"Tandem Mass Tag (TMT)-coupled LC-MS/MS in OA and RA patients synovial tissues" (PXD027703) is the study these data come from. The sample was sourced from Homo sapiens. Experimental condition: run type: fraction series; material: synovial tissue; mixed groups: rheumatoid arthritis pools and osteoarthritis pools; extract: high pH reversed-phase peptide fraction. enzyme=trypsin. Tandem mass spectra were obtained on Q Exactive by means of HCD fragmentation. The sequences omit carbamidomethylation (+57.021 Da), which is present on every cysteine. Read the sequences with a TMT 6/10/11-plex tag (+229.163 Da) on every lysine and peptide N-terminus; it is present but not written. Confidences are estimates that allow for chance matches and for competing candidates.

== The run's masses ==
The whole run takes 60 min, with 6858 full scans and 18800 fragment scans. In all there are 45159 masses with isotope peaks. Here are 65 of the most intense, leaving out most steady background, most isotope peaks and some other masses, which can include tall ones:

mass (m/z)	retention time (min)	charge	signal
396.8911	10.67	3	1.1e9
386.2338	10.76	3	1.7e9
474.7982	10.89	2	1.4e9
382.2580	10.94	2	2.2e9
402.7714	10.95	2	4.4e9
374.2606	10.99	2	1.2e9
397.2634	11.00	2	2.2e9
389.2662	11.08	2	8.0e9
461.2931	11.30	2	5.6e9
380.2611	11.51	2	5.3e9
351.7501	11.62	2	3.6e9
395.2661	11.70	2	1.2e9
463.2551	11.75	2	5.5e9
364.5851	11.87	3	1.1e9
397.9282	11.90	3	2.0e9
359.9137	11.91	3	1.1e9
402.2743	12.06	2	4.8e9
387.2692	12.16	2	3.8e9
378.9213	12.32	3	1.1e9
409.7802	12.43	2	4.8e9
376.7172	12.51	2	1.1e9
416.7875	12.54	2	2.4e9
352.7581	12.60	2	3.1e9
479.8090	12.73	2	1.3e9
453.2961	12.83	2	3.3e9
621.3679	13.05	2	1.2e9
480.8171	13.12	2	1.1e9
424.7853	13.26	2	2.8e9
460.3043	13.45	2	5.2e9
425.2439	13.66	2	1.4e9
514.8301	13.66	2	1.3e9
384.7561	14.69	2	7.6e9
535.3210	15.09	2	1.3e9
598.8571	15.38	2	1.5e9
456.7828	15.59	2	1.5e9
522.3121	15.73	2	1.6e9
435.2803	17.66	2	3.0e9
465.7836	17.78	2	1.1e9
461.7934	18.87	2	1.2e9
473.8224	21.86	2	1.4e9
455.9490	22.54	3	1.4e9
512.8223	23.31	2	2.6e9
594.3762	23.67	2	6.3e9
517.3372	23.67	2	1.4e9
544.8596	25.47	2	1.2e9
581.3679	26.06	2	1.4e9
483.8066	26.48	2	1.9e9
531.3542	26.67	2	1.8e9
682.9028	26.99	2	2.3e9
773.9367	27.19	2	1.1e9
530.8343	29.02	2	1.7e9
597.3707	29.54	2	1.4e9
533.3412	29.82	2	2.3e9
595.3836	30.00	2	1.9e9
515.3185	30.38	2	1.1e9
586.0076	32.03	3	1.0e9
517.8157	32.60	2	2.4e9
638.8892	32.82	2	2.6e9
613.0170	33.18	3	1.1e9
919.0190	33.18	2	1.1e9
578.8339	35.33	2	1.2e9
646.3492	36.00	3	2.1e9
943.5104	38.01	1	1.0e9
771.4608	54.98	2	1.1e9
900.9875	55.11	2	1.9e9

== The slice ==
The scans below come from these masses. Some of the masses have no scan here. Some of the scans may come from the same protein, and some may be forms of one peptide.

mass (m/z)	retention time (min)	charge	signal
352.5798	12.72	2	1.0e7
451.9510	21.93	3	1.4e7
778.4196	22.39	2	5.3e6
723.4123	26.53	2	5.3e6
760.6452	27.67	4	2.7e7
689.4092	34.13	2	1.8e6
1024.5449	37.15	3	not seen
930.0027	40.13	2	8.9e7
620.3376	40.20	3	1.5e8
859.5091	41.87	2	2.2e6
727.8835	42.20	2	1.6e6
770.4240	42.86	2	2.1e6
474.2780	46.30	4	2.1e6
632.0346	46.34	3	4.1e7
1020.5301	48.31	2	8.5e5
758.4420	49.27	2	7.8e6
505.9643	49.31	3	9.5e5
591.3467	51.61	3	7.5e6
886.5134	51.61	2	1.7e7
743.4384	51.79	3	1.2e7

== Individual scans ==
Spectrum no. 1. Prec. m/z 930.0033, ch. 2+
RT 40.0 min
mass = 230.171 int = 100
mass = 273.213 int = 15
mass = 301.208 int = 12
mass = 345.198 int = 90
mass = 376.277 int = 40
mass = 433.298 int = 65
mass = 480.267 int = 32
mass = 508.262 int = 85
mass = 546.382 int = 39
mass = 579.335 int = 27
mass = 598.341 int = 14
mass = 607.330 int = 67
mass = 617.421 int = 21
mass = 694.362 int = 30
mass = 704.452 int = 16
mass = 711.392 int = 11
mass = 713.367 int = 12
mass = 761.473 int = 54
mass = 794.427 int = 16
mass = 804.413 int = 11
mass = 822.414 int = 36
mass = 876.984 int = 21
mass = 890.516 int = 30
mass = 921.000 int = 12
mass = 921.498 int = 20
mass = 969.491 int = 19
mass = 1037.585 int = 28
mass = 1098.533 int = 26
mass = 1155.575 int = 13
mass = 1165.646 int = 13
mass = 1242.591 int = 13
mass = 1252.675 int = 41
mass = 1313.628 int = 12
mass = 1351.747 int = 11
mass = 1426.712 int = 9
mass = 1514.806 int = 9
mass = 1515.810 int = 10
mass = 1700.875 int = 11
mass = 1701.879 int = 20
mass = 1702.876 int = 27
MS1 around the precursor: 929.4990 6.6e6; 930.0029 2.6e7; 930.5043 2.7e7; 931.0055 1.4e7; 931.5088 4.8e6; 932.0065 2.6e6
Proposed peptides:
  DYVSQFEGSALGK | very high, 99%
Source protein: Apolipoprotein A-I (APOA1, P02647)
Explained peaks: tag ion at 230.171; b(1) at 345.198; y(1) at 376.277; y(2) at 433.298; a(2) at 480.267; b(2) at 508.262; y(3) at 546.382; a(3) at 579.335; b(3) at 607.330; y(4) at 617.421; b(4) at 694.362; y(5) at 704.452; y(6) at 761.473; a(5) at 794.427; b(5)-H2O at 804.413; b(5) at 822.414; y(7) at 890.516; parent-H2O++ at 921.000; parent-NH3++ at 921.498; b(6) at 969.491; y(8) at 1037.585; b(7) at 1098.533; y(9) at 1165.646; b(9) at 1242.591; y(10) at 1252.675; b(10) at 1313.628; y(11) at 1351.747; b(11) at 1426.712; y(12) at 1514.806; y(12) iso1 at 1515.810

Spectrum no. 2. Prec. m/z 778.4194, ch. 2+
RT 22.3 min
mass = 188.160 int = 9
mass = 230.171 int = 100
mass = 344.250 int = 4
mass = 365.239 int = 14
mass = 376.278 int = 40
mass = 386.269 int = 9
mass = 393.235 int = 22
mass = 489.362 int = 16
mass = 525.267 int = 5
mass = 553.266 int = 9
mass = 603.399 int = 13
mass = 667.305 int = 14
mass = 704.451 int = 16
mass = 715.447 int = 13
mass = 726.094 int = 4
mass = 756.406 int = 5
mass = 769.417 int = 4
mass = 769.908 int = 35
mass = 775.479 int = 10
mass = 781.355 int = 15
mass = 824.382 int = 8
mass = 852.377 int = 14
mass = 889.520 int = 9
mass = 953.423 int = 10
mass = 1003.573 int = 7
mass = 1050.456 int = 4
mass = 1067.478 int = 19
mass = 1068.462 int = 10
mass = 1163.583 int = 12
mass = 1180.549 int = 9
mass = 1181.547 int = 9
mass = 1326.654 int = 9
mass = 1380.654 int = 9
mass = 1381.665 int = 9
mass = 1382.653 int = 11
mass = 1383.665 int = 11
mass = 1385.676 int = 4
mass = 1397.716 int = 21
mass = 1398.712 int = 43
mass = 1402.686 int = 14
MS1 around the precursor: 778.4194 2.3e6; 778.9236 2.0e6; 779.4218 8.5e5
Proposed peptides:
  YCNNATNLK | very high, 99%
Source protein: NADPH oxidase 2 (CYBB, P04839)
Explained peaks: tag ion at 230.171; a(1) at 365.239; y(1) at 376.278; b(1) at 393.235; y(2) at 489.362; a(2) at 525.267; b(2) at 553.266; y(3) at 603.399; b(3) at 667.305; y(4) at 704.451; parent-H2O++ at 769.417; parent-NH3++ at 769.908; y(5) at 775.479; b(4) at 781.355; b(5) at 852.377; y(6) at 889.520; b(6) at 953.423; y(7) at 1003.573; b(7)-NH3 at 1050.456; b(7) at 1067.478; y(8) at 1163.583; b(8) at 1180.549; b(8) iso1 at 1181.547

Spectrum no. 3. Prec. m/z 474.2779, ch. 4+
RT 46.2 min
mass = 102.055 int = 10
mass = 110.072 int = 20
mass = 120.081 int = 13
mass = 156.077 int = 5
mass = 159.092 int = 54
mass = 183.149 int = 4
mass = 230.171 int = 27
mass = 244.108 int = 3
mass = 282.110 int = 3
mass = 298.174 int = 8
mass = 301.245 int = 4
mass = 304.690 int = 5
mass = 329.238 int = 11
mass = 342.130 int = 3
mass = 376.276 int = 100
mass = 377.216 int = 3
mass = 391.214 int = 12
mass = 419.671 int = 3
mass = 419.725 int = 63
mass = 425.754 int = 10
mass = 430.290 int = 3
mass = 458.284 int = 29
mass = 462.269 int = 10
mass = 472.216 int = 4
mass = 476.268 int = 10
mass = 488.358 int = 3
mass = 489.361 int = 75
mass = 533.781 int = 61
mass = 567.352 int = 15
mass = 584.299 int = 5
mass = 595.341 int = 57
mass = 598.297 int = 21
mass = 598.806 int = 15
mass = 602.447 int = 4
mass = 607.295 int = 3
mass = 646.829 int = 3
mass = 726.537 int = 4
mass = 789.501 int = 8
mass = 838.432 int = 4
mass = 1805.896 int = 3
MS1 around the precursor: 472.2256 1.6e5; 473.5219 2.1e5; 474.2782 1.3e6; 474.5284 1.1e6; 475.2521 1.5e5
Proposed peptides:
  VEHWGLDEPLLK | very high, 99%
Source protein: HLA class II histocompatibility antigen, DR alpha chain (HLA-DRA, P01903) (or a close relative)
Explained peaks: imm(E) at 102.055; imm(H) at 110.072; imm(W) at 159.092; tag ion at 230.171; WG internal at 244.108; b(3)++ at 298.174; a(1) at 301.245; b(1) at 329.238; DEP internal at 342.130; y(1) at 376.276; b(4)++ at 391.214; b(5)++ at 419.725; a(2) at 430.290; b(2) at 458.284; WGLD internal at 472.216; b(6)++ at 476.268; y(2) at 489.361; b(7)++ at 533.781; a(3) at 567.352; b(3) at 595.341; b(8)++ at 598.297; y(3) at 602.447; b(9)++ at 646.829

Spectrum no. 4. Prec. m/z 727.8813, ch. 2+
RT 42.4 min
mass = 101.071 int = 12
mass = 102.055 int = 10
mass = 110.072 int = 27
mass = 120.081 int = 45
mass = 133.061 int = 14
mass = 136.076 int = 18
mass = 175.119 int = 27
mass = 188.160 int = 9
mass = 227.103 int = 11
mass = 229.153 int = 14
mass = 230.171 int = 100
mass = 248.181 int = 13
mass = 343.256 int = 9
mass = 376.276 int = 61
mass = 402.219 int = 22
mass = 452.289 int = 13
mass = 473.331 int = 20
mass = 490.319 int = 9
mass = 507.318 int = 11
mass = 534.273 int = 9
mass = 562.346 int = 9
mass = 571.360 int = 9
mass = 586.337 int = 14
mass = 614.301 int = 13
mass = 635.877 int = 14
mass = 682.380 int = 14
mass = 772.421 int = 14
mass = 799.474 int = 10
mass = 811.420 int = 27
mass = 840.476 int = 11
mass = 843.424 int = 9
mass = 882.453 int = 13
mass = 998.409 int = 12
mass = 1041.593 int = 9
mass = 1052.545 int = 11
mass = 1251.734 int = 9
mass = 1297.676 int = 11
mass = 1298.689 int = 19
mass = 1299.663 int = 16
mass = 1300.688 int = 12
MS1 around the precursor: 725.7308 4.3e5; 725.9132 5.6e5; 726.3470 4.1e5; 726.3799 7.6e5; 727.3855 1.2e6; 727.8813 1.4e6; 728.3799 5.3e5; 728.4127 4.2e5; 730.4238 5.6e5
Proposed peptides:
  FASFEAQGALAN | moderate, 70%
  anything else | very low, 30%
Source protein: HLA class II histocompatibility antigen, DR alpha chain (HLA-DRA, P01903), if the peptide is right
Explained peaks: imm(Q) at 101.071; imm(E) at 102.055; imm(F) at 120.081; y(1) at 133.061; tag ion at 230.171; a(3) at 507.318; b(4) at 682.380; b(5) at 811.420; b(6) at 882.453

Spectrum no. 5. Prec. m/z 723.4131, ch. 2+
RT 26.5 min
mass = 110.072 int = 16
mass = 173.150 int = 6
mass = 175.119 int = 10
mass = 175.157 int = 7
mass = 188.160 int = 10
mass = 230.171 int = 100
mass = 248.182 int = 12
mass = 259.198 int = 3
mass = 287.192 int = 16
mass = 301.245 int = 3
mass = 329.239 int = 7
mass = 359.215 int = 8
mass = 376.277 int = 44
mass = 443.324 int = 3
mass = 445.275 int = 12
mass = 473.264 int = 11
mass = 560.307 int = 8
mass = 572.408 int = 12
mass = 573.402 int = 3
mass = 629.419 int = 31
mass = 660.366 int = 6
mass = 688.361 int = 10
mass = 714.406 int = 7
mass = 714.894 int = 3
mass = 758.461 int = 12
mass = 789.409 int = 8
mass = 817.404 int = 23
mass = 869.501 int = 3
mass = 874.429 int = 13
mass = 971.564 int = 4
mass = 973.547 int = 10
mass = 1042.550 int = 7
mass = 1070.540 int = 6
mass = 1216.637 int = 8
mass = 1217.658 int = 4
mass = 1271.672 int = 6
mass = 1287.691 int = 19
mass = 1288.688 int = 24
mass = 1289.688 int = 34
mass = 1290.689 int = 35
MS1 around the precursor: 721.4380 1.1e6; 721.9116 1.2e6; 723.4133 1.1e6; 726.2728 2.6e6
Proposed peptides:
  GWSQEGPVK | very high, 99%
Source protein: 182 kDa tankyrase-1-binding protein (TNKS1BP1, Q9C0C2)
Explained peaks: tag ion at 230.171; a(1) at 259.198; b(1) at 287.192; y(1) at 376.277; a(2) at 445.275; b(2) at 473.264; b(3) at 560.307; y(4) at 629.419; a(4) at 660.366; b(4) at 688.361; parent-H2O++ at 714.406; parent-NH3++ at 714.894; y(5) at 758.461; a(5) at 789.409; b(5) at 817.404; y(6)-NH3 at 869.501; b(6) at 874.429; y(7) at 973.547; a(8) at 1042.550; b(8) at 1070.540

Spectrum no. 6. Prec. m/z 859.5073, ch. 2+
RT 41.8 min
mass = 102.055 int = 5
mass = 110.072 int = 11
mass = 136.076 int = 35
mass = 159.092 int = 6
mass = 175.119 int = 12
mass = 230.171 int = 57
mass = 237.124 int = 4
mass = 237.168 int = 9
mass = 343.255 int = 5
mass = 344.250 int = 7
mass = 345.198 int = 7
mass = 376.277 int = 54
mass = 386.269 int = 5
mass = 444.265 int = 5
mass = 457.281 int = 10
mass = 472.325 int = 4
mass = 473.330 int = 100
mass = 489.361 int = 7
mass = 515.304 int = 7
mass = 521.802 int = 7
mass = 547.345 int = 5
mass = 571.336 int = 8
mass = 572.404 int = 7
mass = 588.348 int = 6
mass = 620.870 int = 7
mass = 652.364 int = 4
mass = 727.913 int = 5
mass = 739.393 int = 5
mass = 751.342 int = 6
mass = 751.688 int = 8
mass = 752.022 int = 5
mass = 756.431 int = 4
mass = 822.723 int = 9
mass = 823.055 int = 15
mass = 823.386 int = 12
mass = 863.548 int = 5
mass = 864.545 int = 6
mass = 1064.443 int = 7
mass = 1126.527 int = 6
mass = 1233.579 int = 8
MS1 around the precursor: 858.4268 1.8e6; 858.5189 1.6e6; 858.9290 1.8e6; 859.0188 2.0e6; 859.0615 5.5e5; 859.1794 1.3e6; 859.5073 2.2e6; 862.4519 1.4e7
Proposed peptides:
  DVAHSIIFEVK isolated at M+2 | high, 90%
Source protein: Ubiquitin-like modifier-activating enzyme ATG7 (ATG7, O95352)
Explained peaks: imm(E) at 102.055; imm(H) at 110.072; tag ion at 230.171; b(1) at 345.198; y(1) at 376.277; b(2) at 444.265; b(3) at 515.304; b(4) at 652.364; b(5) at 739.393; y(5) at 864.545

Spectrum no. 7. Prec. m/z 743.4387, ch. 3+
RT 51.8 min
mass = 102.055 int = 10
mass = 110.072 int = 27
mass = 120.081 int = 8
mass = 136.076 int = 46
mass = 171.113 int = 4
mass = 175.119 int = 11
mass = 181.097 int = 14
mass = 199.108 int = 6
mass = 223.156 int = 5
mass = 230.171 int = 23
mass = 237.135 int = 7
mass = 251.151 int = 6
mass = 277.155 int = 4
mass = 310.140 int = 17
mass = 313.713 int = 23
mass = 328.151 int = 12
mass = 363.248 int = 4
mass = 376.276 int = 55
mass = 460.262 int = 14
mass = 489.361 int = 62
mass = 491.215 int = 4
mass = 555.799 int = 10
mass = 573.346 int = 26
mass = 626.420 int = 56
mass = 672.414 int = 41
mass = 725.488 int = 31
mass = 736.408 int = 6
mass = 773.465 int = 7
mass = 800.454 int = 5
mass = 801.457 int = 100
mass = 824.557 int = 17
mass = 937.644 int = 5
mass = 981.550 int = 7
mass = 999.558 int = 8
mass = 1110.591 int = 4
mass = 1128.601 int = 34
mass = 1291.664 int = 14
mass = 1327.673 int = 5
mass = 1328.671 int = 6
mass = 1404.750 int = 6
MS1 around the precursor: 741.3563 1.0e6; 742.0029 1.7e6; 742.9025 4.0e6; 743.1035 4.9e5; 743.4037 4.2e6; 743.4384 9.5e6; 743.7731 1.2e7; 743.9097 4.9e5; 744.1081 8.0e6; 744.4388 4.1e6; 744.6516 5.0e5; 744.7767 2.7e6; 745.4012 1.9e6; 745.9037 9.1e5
Proposed peptides:
  TELVEPTEYLVVHLK | very high, 99%
Source protein: Aminopeptidase N (ANPEP, P15144)
Explained peaks: imm(E) at 102.055; imm(H) at 110.072; imm(Y) at 136.076; PT-CO internal at 171.113; PT-H2O internal at 181.097; PT internal at 199.108; HL-CO internal at 223.156; tag ion at 230.171; VH internal at 237.135; HL internal at 251.151; YL internal at 277.155; EPT-H2O internal at 310.140; y(3)++ at 313.713; EPT internal at 328.151; y(4)++ at 363.248; y(1) at 376.276; b(2) at 460.262; y(2) at 489.361; PTEY internal at 491.215; b(3) at 573.346; y(3) at 626.420; b(4) at 672.414; y(4) at 725.488; a(5) at 773.465; b(5) at 801.457; y(5) at 824.557; y(6) at 937.644; b(7)-H2O at 981.550; b(7) at 999.558; b(8)-H2O at 1110.591; b(8) at 1128.601; b(9) at 1291.664; b(10) at 1404.750

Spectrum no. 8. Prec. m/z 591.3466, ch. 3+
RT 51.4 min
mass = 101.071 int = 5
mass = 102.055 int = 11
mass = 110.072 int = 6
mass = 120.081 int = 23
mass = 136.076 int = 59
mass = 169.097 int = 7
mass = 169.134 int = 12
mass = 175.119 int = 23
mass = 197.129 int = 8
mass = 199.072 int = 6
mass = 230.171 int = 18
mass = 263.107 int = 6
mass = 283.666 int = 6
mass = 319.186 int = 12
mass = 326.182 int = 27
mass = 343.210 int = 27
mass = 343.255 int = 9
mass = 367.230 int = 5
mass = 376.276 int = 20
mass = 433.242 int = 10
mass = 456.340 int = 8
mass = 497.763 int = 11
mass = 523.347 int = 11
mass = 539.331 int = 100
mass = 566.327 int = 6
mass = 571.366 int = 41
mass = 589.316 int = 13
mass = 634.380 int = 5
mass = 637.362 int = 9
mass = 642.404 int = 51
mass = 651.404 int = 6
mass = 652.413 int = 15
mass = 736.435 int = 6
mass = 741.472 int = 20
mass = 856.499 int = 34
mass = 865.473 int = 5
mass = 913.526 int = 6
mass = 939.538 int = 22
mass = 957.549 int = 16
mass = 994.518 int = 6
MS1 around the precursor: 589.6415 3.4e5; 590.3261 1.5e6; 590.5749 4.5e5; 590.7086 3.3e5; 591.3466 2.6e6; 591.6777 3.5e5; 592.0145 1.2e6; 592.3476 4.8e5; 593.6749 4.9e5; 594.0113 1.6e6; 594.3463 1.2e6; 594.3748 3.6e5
Proposed peptides:
  LLDAVDTYIPVPAR | very high, 99%
Source protein: Elongation factor Tu, mitochondrial (TUFM, P49411)
Explained peaks: imm(Y) at 136.076; PA internal at 169.097; PV-CO internal at 169.134; y(1) at 175.119; PV internal at 197.129; tag ion at 230.171; y(3)-NH3 at 326.182; y(3) at 343.210; b(1) at 343.255; b(2) at 456.340; y(5) at 539.331; b(3) at 571.366; b(4) at 642.404; y(6) at 652.413; b(5) at 741.472; b(6) at 856.499; b(7)-H2O at 939.538; b(7) at 957.549

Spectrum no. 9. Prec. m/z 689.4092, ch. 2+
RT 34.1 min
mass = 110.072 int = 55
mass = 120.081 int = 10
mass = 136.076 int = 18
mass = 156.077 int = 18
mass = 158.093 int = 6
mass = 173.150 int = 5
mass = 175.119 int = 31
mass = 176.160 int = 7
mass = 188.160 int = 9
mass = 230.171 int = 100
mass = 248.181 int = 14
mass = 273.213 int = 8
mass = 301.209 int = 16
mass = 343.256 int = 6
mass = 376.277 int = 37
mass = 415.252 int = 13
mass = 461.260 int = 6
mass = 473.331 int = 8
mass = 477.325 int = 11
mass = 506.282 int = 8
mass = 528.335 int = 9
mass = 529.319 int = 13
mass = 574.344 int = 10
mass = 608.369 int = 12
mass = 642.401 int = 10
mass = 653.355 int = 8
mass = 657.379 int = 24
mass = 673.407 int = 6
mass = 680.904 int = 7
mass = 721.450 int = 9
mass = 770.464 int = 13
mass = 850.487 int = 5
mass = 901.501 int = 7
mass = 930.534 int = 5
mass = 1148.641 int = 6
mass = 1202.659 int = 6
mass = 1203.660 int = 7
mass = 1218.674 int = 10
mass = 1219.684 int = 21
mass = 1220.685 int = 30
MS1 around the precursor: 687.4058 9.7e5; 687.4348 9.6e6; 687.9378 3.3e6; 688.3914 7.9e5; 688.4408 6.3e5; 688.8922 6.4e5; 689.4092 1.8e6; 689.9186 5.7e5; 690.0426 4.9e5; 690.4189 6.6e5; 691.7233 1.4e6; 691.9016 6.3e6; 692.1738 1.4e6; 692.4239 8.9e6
Proposed peptides:
  ANLEIMTK | high, 90%
Source protein: HLA class II histocompatibility antigen, DR alpha chain (HLA-DRA, P01903)
Explained peaks: tag ion at 230.171; a(1) at 273.213; b(1) at 301.209; y(1) at 376.277; b(2) at 415.252; y(2) at 477.325; b(3) at 528.335; y(3) at 608.369; b(4) at 657.379; parent-NH3++ at 680.904; y(4) at 721.450; b(5) at 770.464; y(5) at 850.487; b(6) at 901.501

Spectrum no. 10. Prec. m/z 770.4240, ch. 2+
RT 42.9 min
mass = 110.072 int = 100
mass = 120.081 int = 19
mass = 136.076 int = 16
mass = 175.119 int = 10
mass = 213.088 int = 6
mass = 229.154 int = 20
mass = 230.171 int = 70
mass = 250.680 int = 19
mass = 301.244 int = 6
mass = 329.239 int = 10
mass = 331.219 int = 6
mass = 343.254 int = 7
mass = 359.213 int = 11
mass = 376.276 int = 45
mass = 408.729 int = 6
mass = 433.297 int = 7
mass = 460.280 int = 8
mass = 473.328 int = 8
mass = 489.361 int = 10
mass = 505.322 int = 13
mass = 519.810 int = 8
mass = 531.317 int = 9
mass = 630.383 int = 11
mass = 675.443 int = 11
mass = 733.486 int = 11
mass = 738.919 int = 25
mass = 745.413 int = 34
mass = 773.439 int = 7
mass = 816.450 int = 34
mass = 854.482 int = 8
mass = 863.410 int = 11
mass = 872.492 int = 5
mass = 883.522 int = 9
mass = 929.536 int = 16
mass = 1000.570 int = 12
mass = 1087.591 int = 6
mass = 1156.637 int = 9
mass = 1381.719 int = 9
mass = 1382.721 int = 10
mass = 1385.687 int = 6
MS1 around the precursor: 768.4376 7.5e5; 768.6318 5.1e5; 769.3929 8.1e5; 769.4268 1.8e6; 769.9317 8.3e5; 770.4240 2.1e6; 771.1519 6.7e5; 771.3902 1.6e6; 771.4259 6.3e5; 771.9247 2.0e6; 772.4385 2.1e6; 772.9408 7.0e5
Proposed peptides:
  VMAVDALASSHPL | very high, 99%
Source protein: Aminopeptidase N (ANPEP, P15144)
Explained peaks: imm(H) at 110.072; y(2) at 229.154; tag ion at 230.171; a(1) at 301.244; b(1) at 329.239; b(2) at 460.280; b(3) at 531.317; b(4) at 630.383; b(5) at 745.413; b(6) at 816.450; b(7) at 929.536; b(8) at 1000.570

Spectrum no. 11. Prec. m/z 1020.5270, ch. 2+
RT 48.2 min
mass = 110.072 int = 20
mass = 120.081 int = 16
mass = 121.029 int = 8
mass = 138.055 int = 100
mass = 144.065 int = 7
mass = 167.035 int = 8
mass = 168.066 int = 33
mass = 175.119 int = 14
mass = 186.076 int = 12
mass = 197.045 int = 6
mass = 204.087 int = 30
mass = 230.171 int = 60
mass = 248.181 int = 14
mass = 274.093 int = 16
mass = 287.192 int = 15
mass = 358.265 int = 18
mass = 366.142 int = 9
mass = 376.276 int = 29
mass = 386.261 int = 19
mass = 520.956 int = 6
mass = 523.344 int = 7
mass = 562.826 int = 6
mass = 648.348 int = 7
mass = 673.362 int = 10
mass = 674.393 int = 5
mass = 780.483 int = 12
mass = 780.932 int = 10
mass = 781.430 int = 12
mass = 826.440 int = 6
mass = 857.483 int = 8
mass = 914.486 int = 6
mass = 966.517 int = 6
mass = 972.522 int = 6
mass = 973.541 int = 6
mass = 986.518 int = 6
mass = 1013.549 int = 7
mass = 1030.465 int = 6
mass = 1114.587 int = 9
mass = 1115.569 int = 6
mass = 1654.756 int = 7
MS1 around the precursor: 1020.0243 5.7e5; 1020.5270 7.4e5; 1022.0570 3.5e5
Proposed peptides:
  GVPECEEMVSGLFK | moderate, 80%
  anything else | very low, 20%
Source protein: Aminopeptidase N (ANPEP, P15144), if the peptide is right
Explained peaks: imm(F) at 120.081; tag ion at 230.171; b(1) at 287.192; a(2) at 358.265; y(1) at 376.276; b(2) at 386.261; y(2) at 523.344; y(5) at 780.483; b(7) at 1030.465

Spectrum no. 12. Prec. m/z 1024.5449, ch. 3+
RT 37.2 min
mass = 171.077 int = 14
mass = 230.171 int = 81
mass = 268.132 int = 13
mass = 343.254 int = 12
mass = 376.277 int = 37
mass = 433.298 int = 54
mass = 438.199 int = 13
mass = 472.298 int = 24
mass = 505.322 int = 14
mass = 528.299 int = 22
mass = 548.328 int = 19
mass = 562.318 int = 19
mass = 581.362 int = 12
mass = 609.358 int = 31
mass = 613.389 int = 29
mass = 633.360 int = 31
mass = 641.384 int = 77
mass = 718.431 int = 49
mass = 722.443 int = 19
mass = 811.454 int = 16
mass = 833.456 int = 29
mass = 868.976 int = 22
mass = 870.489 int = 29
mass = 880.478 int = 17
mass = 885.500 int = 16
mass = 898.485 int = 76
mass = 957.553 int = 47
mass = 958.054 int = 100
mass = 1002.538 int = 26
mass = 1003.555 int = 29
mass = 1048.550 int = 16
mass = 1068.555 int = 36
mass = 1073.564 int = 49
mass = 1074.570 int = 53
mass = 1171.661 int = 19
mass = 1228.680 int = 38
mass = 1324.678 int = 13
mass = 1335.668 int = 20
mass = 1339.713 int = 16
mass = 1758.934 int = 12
Proposed peptides:
  GPSGLP[+15.9949]GSP[+15.9949]GPP[+15.9949]GPP[+15.9949]GIQGPAGLDGLDGK | moderate, 65%
  anything else | very low, 35%
Source protein: Collagen alpha-1(XVI) chain (COL16A1, Q07092), if the peptide is right
Explained peaks: P[+15.9949]G internal at 171.077; tag ion at 230.171; P[+15.9949]GP internal at 268.132; y(1) at 376.277; y(2) at 433.298; P[+15.9949]GPP[+15.9949]G internal at 438.199; b(4) at 528.299; y(3) at 548.328; a(5) at 613.389; b(5) at 641.384; y(5) at 718.431; b(7) at 811.454; y(6) at 833.456; y(16)++ at 868.976; a(8) at 870.489; b(8)-H2O at 880.478; b(8) at 898.485; y(19)++ at 1002.538; y(8) at 1003.555; b(10) at 1068.555; y(10) at 1171.661; y(11) at 1228.680; b(13) at 1335.668; y(12)-NH3 at 1339.713

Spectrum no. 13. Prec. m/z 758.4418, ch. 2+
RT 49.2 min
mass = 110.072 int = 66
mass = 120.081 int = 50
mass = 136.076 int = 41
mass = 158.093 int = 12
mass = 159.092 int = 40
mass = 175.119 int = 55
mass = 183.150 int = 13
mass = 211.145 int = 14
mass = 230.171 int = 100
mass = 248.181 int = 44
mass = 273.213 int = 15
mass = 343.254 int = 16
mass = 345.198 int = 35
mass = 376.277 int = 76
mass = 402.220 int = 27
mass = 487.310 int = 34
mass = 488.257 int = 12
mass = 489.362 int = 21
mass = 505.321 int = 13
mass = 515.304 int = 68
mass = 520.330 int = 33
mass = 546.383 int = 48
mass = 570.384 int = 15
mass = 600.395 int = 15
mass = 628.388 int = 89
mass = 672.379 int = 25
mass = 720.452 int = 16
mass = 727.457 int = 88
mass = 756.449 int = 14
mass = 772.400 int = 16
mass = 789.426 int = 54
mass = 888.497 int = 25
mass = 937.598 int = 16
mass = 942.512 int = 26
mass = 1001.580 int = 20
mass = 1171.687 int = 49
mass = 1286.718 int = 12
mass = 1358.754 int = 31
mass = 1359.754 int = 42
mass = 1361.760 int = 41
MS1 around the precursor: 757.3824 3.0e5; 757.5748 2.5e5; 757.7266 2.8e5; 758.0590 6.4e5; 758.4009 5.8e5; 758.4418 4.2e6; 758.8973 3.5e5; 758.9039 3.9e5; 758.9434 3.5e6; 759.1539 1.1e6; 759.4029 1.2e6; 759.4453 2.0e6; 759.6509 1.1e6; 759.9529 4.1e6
Proposed peptides:
  DGLIVPIFQER | very high, 99%
Source protein: Tissue alpha-L-fucosidase (FUCA1, P04066)
Explained peaks: imm(F) at 120.081; y(1)-NH3 at 158.093; y(1) at 175.119; PI-CO internal at 183.150; PI internal at 211.145; tag ion at 230.171; b(1) at 345.198; b(2) at 402.220; a(3) at 487.310; b(3) at 515.304; a(4) at 600.395; b(4) at 628.388; b(5) at 727.457; y(6)-NH3 at 772.400; y(6) at 789.426; y(7) at 888.497; b(7) at 937.598; y(8) at 1001.580; y(10) at 1171.687

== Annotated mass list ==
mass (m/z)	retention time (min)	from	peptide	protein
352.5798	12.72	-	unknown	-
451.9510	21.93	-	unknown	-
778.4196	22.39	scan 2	YCNNATNLK	CYBB
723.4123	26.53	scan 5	GWSQEGPVK	TNKS1BP1
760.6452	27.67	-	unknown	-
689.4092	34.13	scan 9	ANLEIMTK	HLA-DRA
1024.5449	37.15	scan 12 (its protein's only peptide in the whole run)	GPSGLP[+15.9949]GSP[+15.9949]GPP[+15.9949]GPP[+15.9949]GIQGPAGLDGLDGK (uncertain)	COL16A1, if the peptide is right (rests on one peptide)
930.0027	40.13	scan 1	DYVSQFEGSALGK	APOA1
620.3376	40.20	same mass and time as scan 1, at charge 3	DYVSQFEGSALGK	APOA1
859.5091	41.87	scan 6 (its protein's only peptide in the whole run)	DVAHSIIFEVK isolated at M+2	ATG7 (rests on one peptide)
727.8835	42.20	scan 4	FASFEAQGALAN (uncertain)	HLA-DRA, if the peptide is right
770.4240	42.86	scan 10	VMAVDALASSHPL	ANPEP
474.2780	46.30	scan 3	VEHWGLDEPLLK	HLA-DRA (or a close relative)
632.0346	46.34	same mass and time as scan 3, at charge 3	VEHWGLDEPLLK	HLA-DRA (or a close relative)
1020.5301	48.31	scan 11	GVPECEEMVSGLFK (uncertain)	ANPEP, if the peptide is right
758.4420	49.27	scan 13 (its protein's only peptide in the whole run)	DGLIVPIFQER	FUCA1 (rests on one peptide)
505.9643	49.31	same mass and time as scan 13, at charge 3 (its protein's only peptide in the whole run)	DGLIVPIFQER	FUCA1 (rests on one peptide)
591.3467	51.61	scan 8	LLDAVDTYIPVPAR	TUFM
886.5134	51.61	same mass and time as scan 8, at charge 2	LLDAVDTYIPVPAR	TUFM
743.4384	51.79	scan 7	TELVEPTEYLVVHLK	ANPEP

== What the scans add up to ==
- Scans 3 and 9: 2 peptides of HLA class II histocompatibility antigen, DR alpha chain (HLA-DRA, P01903). These scans cover residues 93-100 and 190-201 of its 254 residues. 1 of the peptides could also come from a close relative. Scan 4 may belong here too.
- Scans 7 and 10: 2 peptides of Aminopeptidase N (ANPEP, P15144). These scans cover residues 153-167 and 443-455 of its 967 residues. Scan 11 may belong here too.